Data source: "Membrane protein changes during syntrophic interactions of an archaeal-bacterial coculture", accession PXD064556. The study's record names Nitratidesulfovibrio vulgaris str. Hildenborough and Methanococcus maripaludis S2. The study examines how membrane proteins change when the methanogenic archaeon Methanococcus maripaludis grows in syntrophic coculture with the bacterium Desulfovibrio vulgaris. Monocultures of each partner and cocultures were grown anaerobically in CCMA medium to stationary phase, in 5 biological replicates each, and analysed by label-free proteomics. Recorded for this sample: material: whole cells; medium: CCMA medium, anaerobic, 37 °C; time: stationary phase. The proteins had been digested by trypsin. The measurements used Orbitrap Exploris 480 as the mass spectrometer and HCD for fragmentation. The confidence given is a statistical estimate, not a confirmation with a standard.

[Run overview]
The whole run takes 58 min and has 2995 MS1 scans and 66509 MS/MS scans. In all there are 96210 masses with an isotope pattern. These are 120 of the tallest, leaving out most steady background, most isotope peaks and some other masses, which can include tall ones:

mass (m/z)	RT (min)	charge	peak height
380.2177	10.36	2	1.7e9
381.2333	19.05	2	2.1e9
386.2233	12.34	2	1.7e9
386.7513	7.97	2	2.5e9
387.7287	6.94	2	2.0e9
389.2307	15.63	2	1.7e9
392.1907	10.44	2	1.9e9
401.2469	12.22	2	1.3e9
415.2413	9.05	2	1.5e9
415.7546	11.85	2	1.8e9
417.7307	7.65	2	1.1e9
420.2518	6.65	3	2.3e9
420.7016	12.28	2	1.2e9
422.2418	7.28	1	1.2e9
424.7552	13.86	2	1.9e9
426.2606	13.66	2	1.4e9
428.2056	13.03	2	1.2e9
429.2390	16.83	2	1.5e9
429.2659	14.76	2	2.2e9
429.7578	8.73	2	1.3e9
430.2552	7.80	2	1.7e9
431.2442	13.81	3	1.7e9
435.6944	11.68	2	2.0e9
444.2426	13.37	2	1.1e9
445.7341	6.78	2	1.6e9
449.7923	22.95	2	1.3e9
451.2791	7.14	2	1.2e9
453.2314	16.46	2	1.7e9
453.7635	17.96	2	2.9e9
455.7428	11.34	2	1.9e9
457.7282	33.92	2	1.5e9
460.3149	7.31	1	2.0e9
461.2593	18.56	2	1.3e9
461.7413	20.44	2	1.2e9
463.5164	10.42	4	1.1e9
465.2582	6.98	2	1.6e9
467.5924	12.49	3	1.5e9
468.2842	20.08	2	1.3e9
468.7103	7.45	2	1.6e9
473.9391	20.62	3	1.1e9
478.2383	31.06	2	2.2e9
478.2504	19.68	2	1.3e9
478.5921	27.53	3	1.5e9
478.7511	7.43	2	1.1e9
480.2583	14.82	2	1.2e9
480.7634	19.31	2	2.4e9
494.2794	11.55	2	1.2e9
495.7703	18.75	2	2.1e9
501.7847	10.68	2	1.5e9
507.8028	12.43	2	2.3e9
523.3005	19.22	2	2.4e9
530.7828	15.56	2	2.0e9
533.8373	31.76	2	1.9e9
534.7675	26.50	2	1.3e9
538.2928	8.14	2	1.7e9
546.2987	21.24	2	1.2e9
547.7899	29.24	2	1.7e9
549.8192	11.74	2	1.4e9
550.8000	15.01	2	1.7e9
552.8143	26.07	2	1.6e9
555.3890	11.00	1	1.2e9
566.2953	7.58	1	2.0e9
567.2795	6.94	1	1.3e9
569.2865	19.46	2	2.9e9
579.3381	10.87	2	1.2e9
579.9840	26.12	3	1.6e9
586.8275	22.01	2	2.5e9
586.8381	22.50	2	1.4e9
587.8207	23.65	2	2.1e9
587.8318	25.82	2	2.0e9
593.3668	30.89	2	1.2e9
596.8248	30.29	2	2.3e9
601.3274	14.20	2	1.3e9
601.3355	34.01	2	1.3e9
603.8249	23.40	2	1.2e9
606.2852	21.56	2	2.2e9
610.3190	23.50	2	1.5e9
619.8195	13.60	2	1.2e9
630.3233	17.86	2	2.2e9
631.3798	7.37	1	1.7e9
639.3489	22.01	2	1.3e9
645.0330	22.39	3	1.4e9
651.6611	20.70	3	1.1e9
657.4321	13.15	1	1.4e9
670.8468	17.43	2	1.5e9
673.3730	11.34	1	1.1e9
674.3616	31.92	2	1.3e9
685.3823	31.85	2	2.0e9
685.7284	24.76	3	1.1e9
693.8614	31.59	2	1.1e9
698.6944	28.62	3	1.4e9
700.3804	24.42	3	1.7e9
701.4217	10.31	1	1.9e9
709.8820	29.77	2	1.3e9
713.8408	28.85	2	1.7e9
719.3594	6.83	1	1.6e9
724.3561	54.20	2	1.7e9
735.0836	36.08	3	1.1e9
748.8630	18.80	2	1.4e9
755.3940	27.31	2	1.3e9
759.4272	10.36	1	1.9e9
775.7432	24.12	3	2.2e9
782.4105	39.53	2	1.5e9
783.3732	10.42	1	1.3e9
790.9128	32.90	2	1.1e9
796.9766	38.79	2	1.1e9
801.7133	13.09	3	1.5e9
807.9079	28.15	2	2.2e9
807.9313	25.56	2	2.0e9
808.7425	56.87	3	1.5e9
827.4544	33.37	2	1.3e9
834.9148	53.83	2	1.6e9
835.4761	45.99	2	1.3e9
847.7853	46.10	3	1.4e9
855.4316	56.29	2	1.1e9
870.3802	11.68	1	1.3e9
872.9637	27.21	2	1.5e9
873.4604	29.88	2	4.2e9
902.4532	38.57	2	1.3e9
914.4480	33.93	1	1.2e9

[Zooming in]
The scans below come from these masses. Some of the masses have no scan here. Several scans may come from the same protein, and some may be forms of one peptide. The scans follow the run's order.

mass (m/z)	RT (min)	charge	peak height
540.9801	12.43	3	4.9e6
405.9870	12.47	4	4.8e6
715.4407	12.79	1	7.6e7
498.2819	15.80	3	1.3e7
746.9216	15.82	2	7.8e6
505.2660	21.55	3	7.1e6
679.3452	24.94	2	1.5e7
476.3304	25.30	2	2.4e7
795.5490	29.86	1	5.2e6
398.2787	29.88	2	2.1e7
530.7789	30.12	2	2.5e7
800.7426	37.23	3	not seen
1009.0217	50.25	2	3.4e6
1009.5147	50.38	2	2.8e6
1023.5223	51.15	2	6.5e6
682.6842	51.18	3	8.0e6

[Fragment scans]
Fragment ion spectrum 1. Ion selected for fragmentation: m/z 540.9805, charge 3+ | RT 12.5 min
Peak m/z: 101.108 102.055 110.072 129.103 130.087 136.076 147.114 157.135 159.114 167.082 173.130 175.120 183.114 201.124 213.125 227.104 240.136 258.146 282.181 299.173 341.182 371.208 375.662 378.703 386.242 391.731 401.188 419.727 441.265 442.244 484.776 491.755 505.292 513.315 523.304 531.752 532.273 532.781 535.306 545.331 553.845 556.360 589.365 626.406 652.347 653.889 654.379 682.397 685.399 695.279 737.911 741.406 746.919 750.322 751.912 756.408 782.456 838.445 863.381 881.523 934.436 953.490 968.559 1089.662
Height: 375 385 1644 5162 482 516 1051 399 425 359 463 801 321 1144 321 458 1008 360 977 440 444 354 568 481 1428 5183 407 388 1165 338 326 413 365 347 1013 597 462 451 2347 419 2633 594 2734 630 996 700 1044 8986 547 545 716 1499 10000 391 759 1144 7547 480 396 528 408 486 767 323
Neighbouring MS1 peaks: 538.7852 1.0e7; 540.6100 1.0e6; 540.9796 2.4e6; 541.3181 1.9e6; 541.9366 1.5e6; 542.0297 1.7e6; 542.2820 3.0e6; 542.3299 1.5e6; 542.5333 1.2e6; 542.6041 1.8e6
Putative peptide: KEGEAPAGVRPVVVGR - high
From: Glycosyl transferase, group 1 family protein (DVU_2635, Q728G8, Nitratidesulfovibrio vulgaris)
Peak identities: 101.11: a1, 102.06: imm E, 175.12: y1, 240.14: b2-H2O, 258.15: b2, 535.31: prec-NH3^3+, 545.33: y11-NH3^2+, 553.85: y11^2+, 589.37: y12^2+, 626.41: y6, 653.89: y13^2+, 682.40: y14^2+, 737.91: y15-H2O^2+, 746.92: y15^2+, 1089.66: y11-NH3

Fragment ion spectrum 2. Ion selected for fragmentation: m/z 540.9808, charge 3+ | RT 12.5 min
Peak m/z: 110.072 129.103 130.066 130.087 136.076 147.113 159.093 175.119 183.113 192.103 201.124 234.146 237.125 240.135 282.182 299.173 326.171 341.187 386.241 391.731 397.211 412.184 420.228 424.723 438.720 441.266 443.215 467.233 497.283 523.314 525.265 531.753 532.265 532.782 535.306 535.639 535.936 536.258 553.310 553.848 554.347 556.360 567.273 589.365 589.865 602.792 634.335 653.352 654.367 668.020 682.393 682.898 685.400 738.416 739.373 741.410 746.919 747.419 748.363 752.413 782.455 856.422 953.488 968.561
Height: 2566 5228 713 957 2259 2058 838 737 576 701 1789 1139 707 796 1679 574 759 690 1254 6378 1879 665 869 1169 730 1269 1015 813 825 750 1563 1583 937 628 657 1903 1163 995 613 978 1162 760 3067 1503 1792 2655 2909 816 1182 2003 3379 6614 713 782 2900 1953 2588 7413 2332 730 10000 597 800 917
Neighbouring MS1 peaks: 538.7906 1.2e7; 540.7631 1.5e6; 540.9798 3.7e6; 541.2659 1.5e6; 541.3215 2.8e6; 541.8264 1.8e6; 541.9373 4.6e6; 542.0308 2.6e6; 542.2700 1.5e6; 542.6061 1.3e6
Same precursor as scan 1 and at about the same time. Shared peaks include scan 1's y1, y11^2+, y12^2+, y14^2+ and y15^2+.
Putative peptide: KEGEAPAGVRPVVVGR - high
From: Glycosyl transferase, group 1 family protein (DVU_2635, Q728G8, Nitratidesulfovibrio vulgaris)
Peak identities: 175.12: y1, 240.14: b2-H2O, 535.31: prec-NH3^3+, 553.85: y11^2+, 554.35: y11^2+ 13C, 589.37: y12^2+, 589.87: y12^2+ 13C, 682.39: y14^2+, 738.42: y15-NH3^2+, 746.92: y15^2+
Probably co-isolated: ERPAVEGHGEAAWSK [z=3] - 147.11: y1, 234.15: y2, 420.23: y3, 553.31: b5, 739.37: b7, 748.36: y7

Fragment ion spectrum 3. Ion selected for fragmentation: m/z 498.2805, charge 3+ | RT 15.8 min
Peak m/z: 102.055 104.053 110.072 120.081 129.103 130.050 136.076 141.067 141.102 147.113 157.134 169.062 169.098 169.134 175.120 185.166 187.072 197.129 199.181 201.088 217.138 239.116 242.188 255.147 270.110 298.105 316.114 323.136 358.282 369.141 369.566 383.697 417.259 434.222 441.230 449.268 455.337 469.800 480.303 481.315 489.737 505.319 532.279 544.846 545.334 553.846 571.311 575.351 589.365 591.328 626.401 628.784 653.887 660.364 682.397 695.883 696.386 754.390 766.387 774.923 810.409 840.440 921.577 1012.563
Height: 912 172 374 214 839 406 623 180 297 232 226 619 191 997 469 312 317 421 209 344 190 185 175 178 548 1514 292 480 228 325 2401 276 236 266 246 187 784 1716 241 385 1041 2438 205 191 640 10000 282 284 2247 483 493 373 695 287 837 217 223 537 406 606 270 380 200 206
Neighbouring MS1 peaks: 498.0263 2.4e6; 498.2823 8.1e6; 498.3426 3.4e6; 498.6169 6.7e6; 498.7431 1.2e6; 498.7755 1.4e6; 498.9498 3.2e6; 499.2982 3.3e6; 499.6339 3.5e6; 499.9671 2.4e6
Against scan 1, this peptide measures about 128.10 Da lighter. The peaks in common include that scan's y1, y6, y11^2+, y12^2+, y13^2+ and y14^2+.
Putative peptide: EGEAPAGVRPVVVGR - very high
From: Glycosyl transferase, group 1 family protein (DVU_2635, Q728G8, Nitratidesulfovibrio vulgaris)
Peak identities: 102.06: a1, 141.10: int(AP-CO), 169.06: b2-H2O, 169.10: int(AP), 169.13: int(PV-CO), 175.12: y1, 187.07: b2, 197.13: int(PV), 201.09: int(EA), 298.11: b3-H2O, 316.11: b3, 369.14: b4-H2O, 434.22: b9^2+, 469.80: y9^2+, 505.32: y10^2+, 532.28: b11^2+, 545.33: y11-NH3^2+, 553.85: y11^2+, 589.37: y12^2+, 626.40: y6, 653.89: y13^2+, 682.40: y14^2+

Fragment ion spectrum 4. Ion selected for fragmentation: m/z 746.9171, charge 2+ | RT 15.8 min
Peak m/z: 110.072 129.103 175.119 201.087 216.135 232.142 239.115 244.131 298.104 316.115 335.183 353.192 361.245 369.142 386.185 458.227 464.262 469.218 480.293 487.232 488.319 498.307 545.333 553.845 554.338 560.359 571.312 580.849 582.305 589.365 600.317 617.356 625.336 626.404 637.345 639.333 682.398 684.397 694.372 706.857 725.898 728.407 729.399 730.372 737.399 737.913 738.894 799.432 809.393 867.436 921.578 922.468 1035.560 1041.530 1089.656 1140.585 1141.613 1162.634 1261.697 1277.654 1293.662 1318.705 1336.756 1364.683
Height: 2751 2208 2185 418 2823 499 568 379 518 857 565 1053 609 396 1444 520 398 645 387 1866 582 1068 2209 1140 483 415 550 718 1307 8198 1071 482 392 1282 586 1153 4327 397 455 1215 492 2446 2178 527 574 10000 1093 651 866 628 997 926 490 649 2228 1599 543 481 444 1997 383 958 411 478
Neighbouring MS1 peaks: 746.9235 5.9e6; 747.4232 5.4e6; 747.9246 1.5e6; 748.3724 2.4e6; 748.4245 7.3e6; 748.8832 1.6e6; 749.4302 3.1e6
Same neutral mass as scan 3, at another charge and at about the same time. Shared peaks include scan 3's b3, y1, y6, y11^2+, y12^2+ and y14^2+.
Putative peptide: EGEAPAGVRPVVVGR - very high
From: Glycosyl transferase, group 1 family protein (DVU_2635, Q728G8, Nitratidesulfovibrio vulgaris)
Peak identities: 175.12: y1, 201.09: int(EA), 232.14: y2, 298.10: b3-H2O, 316.12: b3, 369.14: b4-H2O, 545.33: y11-NH3^2+, 553.85: y11^2+, 580.85: y12-NH3^2+, 589.37: y12^2+, 626.40: y6, 682.40: y14^2+, 737.91: prec-H2O^2+, 867.44: b9, 1089.66: y11-NH3, 1162.63: b12, 1261.70: b13

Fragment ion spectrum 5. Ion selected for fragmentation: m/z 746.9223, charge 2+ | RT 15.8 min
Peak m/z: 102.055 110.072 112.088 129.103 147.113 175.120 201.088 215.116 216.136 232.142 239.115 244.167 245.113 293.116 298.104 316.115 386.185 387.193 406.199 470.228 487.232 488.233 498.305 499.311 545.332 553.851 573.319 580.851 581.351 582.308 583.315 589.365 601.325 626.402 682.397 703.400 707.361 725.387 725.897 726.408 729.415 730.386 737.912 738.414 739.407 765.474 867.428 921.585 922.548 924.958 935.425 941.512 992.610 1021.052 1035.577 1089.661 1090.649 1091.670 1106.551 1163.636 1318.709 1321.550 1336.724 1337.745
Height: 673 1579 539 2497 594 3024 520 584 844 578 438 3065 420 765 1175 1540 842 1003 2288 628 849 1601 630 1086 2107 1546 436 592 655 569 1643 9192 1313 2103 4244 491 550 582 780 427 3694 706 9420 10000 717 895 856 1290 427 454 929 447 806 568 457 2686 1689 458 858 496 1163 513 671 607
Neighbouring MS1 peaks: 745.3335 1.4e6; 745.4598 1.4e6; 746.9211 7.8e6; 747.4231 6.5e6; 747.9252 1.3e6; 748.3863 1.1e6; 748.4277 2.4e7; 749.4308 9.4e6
The same neutral mass as scan 3, at another charge and at about the same time. Recurring here: that scan's b3, y1, y6, y11^2+, y12^2+ and y14^2+.
Putative peptide: EGEAPAGVRPVVVGR - high
From: Glycosyl transferase, group 1 family protein (DVU_2635, Q728G8, Nitratidesulfovibrio vulgaris)
Peak identities: 102.06: a1, 112.09: imm R-NH3, 175.12: y1, 201.09: int(EA), 215.12: y2-NH3, 232.14: y2, 298.10: b3-H2O, 316.12: b3, 545.33: y11-NH3^2+, 553.85: y11^2+, 580.85: y12-NH3^2+, 581.35: y12-NH3^2+ 13C, 589.37: y12^2+, 626.40: y6, 682.40: y14^2+, 737.91: prec-H2O^2+, 738.41: prec-H2O^2+ 13C, 765.47: y7-NH3, 867.43: b9, 992.61: y10-NH3, 1089.66: y11-NH3, 1318.71: b14

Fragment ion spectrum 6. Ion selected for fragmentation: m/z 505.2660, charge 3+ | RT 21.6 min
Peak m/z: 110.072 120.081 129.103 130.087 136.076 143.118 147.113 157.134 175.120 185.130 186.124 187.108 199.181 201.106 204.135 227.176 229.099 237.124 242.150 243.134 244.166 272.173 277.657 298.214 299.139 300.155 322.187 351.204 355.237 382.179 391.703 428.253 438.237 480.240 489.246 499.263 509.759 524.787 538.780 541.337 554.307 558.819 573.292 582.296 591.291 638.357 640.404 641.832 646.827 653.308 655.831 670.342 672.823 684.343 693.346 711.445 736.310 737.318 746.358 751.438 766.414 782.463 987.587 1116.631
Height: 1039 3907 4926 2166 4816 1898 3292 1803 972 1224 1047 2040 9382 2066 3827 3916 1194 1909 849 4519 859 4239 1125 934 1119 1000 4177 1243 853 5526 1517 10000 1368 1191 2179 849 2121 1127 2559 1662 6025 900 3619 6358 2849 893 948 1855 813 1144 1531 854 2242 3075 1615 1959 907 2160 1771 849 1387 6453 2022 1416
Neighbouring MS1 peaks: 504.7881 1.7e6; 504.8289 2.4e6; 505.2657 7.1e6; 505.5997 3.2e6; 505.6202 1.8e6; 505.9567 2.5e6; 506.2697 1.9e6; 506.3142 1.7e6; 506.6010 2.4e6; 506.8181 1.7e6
Putative peptide: RRGDYDLTVSFGK - very high
From: Glycosyl transferase, group 1 family protein (DVU_2635, Q728G8, Nitratidesulfovibrio vulgaris)
Peak identities: 120.08: imm F, 129.10: y1-H2O, 130.09: y1-NH3, 136.08: imm Y, 147.11: y1, 186.12: y2-H2O, 187.11: y2-NH3, 204.14: y2, 243.13: b4^2+, 351.20: y3, 382.18: b6^2+, 438.24: y4, 480.24: b8-H2O^2+, 489.25: b8^2+, 499.26: prec-H2O^3+, 538.78: b9^2+, 573.29: b10-H2O^2+, 582.30: b10^2+, 638.36: y6, 646.83: b11-H2O^2+, 655.83: b11^2+, 670.34: y12-H2O^2+, 684.34: b12^2+, 751.44: y7
Probably co-isolated: IIAAVIPPSK [z=2] - 227.18: b2, 298.21: b3, 428.25: y4, 541.34: y5, 640.40: y6, 711.45: y7

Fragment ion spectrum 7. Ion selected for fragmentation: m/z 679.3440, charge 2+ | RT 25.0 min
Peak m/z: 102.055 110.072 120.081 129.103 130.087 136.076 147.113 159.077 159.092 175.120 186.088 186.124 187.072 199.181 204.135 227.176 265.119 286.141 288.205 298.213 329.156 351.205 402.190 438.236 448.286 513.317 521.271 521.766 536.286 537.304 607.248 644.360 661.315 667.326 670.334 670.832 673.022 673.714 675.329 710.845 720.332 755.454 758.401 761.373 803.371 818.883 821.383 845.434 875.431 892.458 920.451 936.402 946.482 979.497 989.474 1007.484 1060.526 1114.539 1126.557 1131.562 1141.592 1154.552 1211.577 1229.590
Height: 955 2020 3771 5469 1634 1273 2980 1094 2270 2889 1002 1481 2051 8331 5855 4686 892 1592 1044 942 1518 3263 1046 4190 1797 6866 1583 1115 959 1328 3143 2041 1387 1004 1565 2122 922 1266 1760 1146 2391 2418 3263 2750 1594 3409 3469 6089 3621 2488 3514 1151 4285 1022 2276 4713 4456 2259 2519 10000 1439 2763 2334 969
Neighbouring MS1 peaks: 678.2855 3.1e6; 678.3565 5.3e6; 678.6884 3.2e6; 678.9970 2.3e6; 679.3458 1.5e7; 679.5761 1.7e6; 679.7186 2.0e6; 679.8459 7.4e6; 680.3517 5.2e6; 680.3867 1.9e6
Compared with scan 6, this peptide measures about 156.10 Da lighter. The peaks in common include that scan's y1, y2, y3 and y4.
Putative peptide: RGDYDLTVSFGK - very high
From: Glycosyl transferase, group 1 family protein (DVU_2635, Q728G8, Nitratidesulfovibrio vulgaris)
Peak identities: 120.08: imm F, 129.10: y1-H2O, 130.09: y1-NH3, 136.08: imm Y, 147.11: y1, 186.12: y2-H2O, 204.14: y2, 329.16: b3, 351.21: y3, 402.19: b7-H2O^2+, 438.24: y4, 537.30: y5, 607.25: b5, 670.33: prec-H2O^2+, 670.83: prec-NH3^2+, 720.33: b6, 803.37: b7-H2O, 821.38: b7, 892.46: a8, 920.45: b8, 989.47: b9-H2O, 1007.48: b9, 1126.56: y10-H2O, 1154.55: b10, 1211.58: b11

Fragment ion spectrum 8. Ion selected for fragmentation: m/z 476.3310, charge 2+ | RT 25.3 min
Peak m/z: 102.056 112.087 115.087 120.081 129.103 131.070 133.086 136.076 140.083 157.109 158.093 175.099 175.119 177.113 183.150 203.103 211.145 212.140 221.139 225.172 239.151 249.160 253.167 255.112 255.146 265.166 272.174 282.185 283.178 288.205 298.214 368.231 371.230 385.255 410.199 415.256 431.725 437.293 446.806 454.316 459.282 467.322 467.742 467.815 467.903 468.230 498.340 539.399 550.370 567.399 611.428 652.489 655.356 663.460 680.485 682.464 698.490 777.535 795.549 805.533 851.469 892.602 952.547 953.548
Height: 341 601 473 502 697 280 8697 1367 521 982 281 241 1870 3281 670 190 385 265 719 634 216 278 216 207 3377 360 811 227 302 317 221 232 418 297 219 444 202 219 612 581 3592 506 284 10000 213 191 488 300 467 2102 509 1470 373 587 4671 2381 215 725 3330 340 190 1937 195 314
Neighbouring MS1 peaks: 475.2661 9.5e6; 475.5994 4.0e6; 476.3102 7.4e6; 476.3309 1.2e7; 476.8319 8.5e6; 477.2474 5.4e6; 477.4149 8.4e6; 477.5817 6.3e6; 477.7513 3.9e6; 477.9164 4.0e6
Putative peptide: RIALLLPR - very high
From: Glycosyl transferase, group 1 family protein (DVU_2635, Q728G8, Nitratidesulfovibrio vulgaris)
Peak identities: 112.09: imm R-NH3, 157.11: y1-H2O, 158.09: y1-NH3, 175.12: y1, 183.15: int(LP-CO), 211.15: int(LP), 253.17: b2-NH3, 255.15: y2-NH3, 272.17: y2, 298.21: int(IAL), 368.23: y3-NH3, 385.26: y3, 437.29: b4-NH3, 454.32: b4, 467.32: prec-H2O^2+, 467.82: prec-NH3^2+, 498.34: y4, 550.37: b5-NH3, 567.40: b5, 611.43: y5, 652.49: a6, 663.46: b6-NH3, 680.49: b6, 682.46: y6, 777.54: b7, 795.55: y7

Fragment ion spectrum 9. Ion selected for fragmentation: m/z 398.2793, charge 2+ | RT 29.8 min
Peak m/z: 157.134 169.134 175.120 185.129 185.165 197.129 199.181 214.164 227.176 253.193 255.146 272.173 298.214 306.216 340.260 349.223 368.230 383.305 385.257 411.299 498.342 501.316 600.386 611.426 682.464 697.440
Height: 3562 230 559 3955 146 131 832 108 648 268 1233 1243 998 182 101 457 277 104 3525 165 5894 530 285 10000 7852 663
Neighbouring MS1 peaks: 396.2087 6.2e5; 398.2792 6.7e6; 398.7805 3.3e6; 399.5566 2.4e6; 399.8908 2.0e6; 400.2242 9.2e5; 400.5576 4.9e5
Against scan 8, this peptide measures about 156.10 Da lighter. Recurring here: that scan's y1, y2, y3, y4, y5 and y6. Shifted by that mass: scan 8's b4 to 298.21 (b3 here), b5 to 411.30 (b4 here).
Putative peptide: IALLLPR - very high
From: Glycosyl transferase, group 1 family protein (DVU_2635, Q728G8, Nitratidesulfovibrio vulgaris)
Peak identities: 157.13: a2, 175.12: y1, 185.13: b2, 199.18: int(LL-CO), 227.18: int(LL), 255.15: y2-NH3, 272.17: y2, 298.21: b3, 306.22: y5^2+, 340.26: int(LLL), 368.23: y3-NH3, 383.31: a4, 385.26: y3, 411.30: b4, 498.34: y4, 611.43: y5, 682.46: y6

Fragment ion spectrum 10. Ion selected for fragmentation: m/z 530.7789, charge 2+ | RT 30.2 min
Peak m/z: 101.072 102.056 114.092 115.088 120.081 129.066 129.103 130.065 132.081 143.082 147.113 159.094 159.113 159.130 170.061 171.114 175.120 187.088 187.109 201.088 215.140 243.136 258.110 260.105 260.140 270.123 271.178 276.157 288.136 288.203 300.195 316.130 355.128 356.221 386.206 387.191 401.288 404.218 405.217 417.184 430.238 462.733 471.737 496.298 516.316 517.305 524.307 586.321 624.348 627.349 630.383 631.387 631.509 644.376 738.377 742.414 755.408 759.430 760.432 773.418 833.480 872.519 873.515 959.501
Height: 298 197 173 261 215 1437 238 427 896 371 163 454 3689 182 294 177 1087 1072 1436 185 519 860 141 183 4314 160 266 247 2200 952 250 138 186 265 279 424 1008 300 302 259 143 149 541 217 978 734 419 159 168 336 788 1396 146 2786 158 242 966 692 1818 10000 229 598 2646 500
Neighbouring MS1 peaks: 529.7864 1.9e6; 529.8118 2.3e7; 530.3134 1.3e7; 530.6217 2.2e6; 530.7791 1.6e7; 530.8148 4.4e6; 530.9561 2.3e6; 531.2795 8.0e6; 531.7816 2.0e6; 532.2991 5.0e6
Putative peptide: TWEQDILR - very high
From: Glycosyl transferase, group 1 family protein (DVU_2635, Q728G8, Nitratidesulfovibrio vulgaris)
Peak identities: 101.07: imm Q, 102.06: imm E, 159.09: imm W, 175.12: y1, 258.11: int(EQ), 260.14: a2, 270.12: b2-H2O, 271.18: y2-NH3, 288.14: b2, 288.20: y2, 316.13: int(WE), 401.29: y3, 471.74: y7-NH3^2+, 516.32: y4, 627.35: y5-NH3, 644.38: y5, 755.41: y6-H2O, 773.42: y6, 959.50: y7
Probably co-isolated: SVIELLQEK [z=2] - 147.11: y1, 187.11: b2, 276.16: y2, 300.20: b3, 404.22: y3, 630.38: y5, 759.43: y6

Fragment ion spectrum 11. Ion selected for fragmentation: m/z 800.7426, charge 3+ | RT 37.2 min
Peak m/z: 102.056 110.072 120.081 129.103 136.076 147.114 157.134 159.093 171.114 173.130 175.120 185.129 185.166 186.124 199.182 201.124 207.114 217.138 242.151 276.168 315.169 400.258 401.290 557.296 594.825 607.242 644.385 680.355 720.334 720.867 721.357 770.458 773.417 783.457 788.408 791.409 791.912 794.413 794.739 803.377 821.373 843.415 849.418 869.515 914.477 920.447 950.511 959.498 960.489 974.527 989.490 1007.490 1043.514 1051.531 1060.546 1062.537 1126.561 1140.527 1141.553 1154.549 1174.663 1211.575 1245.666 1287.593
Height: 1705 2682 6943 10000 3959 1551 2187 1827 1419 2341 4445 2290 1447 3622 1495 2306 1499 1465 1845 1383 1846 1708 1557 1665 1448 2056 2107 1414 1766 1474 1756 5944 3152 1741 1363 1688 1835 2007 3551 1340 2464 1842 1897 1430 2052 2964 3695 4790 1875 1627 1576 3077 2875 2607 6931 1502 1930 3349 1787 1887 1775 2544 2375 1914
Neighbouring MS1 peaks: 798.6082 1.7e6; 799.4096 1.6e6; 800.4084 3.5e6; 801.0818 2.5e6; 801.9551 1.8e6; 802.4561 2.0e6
Putative peptide: RGDYDLTVSFGKTWEQDILR isolated at M+1 - very high
From: Glycosyl transferase, group 1 family protein (DVU_2635, Q728G8, Nitratidesulfovibrio vulgaris)
Peak identities: 102.06: imm E, 120.08: imm F, 136.08: imm Y, 159.09: imm W, 173.13: int(TV-CO), 175.12: y1, 186.12: int(GK), 201.12: int(TV), 401.29: y3, 594.83: y9^2+, 720.33: b6, 720.87: b13^2+, 773.42: y6, 794.41: prec-H2O^3+, 794.74: prec-NH3^3+, 803.38: b7-H2O, 821.37: b7, 920.45: b8, 959.50: y7, 1007.49: b9, 1043.51: y8-NH3, 1060.55: y8, 1126.56: a10, 1154.55: b10, 1211.58: b11, 1245.67: y10

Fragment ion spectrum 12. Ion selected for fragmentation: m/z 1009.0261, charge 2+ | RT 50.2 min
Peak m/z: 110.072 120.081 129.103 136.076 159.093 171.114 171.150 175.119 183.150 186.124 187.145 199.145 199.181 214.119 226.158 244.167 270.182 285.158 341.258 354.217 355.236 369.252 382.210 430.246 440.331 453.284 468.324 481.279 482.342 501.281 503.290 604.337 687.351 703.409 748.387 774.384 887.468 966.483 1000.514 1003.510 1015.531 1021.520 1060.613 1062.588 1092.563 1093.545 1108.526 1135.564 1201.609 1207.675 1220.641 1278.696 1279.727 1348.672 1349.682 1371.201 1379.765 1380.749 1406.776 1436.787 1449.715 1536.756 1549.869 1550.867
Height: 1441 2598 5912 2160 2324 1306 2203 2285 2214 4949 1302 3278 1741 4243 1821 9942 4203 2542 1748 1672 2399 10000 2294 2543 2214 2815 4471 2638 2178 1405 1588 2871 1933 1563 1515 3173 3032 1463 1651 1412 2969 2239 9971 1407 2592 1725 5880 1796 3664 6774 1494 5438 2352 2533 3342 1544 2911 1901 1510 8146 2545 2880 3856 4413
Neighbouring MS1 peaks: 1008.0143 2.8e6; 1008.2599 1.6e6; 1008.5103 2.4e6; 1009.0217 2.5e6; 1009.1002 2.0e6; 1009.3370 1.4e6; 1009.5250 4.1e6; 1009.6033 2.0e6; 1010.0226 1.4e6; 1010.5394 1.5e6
Putative peptide: VGGGPLSTFWQLSGEAWPK - high
From: Glycosyl transferase, group 1 family protein (DVU_2635, Q728G8, Nitratidesulfovibrio vulgaris)
Peak identities: 120.08: imm F, 129.10: a2, 159.09: imm W, 186.12: a3, 214.12: b3, 226.16: y2-H2O, 244.17: y2, 430.25: y3, 453.28: a6, 481.28: b6, 501.28: y4, 687.35: y6, 774.38: y7, 887.47: y8, 1000.51: prec-NH3^2+, 1015.53: y9, 1201.61: y10, 1348.67: y11, 1349.68: y11 13C, 1449.72: y12, 1536.76: y13
Probably co-isolated: VVIGVLGTAFPFIVTGTTPK [z=2] - 199.15: b2, 369.25: b4, 468.32: b5, 604.34: y6, 1060.61: y10, 1207.68: y11, 1379.77: y13, 1436.79: y14, 1549.87: y15

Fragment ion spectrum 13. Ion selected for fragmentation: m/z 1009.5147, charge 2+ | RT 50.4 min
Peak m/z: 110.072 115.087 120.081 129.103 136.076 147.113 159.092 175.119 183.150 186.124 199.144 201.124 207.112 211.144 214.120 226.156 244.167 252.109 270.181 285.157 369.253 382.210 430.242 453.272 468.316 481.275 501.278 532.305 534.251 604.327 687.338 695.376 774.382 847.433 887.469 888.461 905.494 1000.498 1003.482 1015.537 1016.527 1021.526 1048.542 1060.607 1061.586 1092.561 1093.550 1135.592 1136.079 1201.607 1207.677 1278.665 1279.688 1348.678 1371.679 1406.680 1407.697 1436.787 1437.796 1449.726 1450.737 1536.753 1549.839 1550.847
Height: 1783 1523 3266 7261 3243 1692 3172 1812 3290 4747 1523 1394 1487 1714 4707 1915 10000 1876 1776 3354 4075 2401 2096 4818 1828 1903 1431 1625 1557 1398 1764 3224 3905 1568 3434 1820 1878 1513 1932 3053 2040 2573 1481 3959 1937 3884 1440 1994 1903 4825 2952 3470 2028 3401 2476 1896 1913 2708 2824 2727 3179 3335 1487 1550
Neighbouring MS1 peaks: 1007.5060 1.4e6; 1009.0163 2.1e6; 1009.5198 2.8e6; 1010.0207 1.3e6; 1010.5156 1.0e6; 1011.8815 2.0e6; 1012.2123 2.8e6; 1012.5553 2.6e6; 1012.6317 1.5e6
Putative peptide: VGGGPLSTFWQLSGEAWPK isolated at M+1 - very high
From: Glycosyl transferase, group 1 family protein (DVU_2635, Q728G8, Nitratidesulfovibrio vulgaris)
Peak identities: 120.08: imm F, 129.10: a2, 147.11: y1, 159.09: imm W, 186.12: a3, 214.12: b3, 226.16: y2-H2O, 244.17: y2, 430.24: y3, 481.28: b6, 501.28: y4, 774.38: y7, 887.47: y8, 1000.50: prec-NH3^2+, 1015.54: y9, 1201.61: y10, 1348.68: y11, 1449.73: y12, 1450.74: y12 13C, 1536.75: y13

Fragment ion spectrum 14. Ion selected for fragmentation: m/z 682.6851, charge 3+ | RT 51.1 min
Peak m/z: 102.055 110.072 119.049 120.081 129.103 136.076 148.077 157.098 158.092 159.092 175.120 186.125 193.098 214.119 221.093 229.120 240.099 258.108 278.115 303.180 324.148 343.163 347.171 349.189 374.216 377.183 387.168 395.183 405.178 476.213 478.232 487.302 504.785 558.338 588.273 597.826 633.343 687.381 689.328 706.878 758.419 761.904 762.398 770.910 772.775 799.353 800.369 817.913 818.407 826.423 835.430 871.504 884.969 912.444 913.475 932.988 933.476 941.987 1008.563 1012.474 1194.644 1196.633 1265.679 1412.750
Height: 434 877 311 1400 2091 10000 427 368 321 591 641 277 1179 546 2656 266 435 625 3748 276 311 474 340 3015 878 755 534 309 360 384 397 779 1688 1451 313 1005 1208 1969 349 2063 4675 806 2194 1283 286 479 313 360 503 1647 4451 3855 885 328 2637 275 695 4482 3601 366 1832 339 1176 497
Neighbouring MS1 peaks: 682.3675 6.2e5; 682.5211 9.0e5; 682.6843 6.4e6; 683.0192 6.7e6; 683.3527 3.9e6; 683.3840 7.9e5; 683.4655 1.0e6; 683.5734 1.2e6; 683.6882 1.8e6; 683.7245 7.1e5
Putative peptide: YGGVEQFAWHLAEALAQR - very high
From: Glycosyl transferase, group 1 family protein (DVU_2635, Q728G8, Nitratidesulfovibrio vulgaris)
Peak identities: 102.06: imm E, 110.07: imm H, 120.08: imm F, 129.10: int(GV-CO), 136.08: imm Y, 157.10: int(GV), 158.09: y1-NH3, 159.09: imm W, 175.12: y1, 193.10: a2, 214.12: int(GGV), 221.09: b2, 229.12: int(VE), 240.10: int(EQ-H2O), 258.11: int(EQ), 278.12: b3, 303.18: y2, 324.15: int(WH), 343.16: int(GGVE), 347.17: int(QFA), 349.19: a4, 374.22: y3, 377.18: b4, 387.17: int(EQF-H2O), 395.18: int(AWH), 405.18: int(EQF), 476.21: int(EQFA), 487.30: y4, 504.79: y9^2+, 558.34: y5, 588.27: b10^2+, 597.83: y10^2+, 633.34: y11^2+, 687.38: y6, 706.88: y12^2+, 758.42: y7, 761.90: y13-H2O^2+, 762.40: y13-NH3^2+, 770.91: y13^2+, 826.42: y14-H2O^2+, 835.43: y14^2+, 871.50: y8, 884.97: y15^2+, 913.48: y16^2+, 932.99: y17-H2O^2+, 933.48: y17-NH3^2+, 941.99: y17^2+, 1008.56: y9, 1194.64: y10, 1265.68: y11, 1412.75: y12

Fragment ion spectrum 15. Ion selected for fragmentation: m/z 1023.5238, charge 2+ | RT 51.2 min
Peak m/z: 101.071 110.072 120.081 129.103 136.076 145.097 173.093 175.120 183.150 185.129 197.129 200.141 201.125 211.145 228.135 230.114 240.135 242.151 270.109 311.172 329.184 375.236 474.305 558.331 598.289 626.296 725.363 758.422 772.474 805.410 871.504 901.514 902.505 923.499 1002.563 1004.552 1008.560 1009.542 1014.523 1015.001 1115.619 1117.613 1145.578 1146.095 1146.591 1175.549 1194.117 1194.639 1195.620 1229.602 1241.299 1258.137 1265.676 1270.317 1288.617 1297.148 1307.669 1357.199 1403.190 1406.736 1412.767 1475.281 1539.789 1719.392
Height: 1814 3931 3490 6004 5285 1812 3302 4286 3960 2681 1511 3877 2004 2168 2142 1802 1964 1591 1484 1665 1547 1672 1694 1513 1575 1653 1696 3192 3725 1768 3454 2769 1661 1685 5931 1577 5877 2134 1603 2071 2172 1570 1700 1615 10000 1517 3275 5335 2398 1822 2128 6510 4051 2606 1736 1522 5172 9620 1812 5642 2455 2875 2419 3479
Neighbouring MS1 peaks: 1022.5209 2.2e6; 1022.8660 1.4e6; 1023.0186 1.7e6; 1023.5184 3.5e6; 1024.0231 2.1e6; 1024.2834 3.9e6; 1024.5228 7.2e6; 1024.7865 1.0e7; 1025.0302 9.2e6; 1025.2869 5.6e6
The same neutral mass as scan 14, in a different charge state and at about the same time. The peaks in common include that scan's y1, y5, y7, y8, y9, y10, y11 and y12.
Putative peptide: YGGVEQFAWHLAEALAQR - high
From: Glycosyl transferase, group 1 family protein (DVU_2635, Q728G8, Nitratidesulfovibrio vulgaris)
Peak identities: 101.07: imm Q, 110.07: imm H, 120.08: imm F, 136.08: imm Y, 175.12: y1, 558.33: y5, 758.42: y7, 871.50: y8, 1008.56: y9, 1014.52: prec-H2O^2+, 1015.00: prec-NH3^2+, 1175.55: b10, 1194.64: y10, 1265.68: y11, 1288.62: b11, 1412.77: y12

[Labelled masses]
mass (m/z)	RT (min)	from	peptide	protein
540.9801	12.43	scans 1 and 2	KEGEAPAGVRPVVVGR	Glycosyl transferase, group 1 family protein (Q728G8)
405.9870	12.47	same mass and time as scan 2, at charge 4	KEGEAPAGVRPVVVGR	Glycosyl transferase, group 1 family protein (Q728G8)
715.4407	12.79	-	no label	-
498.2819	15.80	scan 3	EGEAPAGVRPVVVGR	Glycosyl transferase, group 1 family protein (Q728G8)
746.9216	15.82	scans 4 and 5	EGEAPAGVRPVVVGR	Glycosyl transferase, group 1 family protein (Q728G8)
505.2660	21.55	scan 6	RRGDYDLTVSFGK	Glycosyl transferase, group 1 family protein (Q728G8)
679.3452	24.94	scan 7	RGDYDLTVSFGK	Glycosyl transferase, group 1 family protein (Q728G8)
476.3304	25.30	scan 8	RIALLLPR	Glycosyl transferase, group 1 family protein (Q728G8)
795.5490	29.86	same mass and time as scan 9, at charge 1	IALLLPR	Glycosyl transferase, group 1 family protein (Q728G8)
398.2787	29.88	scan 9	IALLLPR	Glycosyl transferase, group 1 family protein (Q728G8)
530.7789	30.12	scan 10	TWEQDILR	Glycosyl transferase, group 1 family protein (Q728G8)
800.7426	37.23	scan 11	RGDYDLTVSFGKTWEQDILR isolated at M+1	Glycosyl transferase, group 1 family protein (Q728G8)
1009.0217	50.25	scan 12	VGGGPLSTFWQLSGEAWPK	Glycosyl transferase, group 1 family protein (Q728G8)
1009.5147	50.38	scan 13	VGGGPLSTFWQLSGEAWPK isolated at M+1	Glycosyl transferase, group 1 family protein (Q728G8)
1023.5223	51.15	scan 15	YGGVEQFAWHLAEALAQR	Glycosyl transferase, group 1 family protein (Q728G8)
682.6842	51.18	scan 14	YGGVEQFAWHLAEALAQR	Glycosyl transferase, group 1 family protein (Q728G8)

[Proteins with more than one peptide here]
- Scans 1, 2, 3, 4, 5, 6, 7, 8, 9, 10, 11, 12, 13, 14 and 15: 10 peptides of Glycosyl transferase, group 1 family protein (DVU_2635, Q728G8, Nitratidesulfovibrio vulgaris). These scans cover residues 5-12, 16-33, 44-59 and 80-119 of its 377 residues.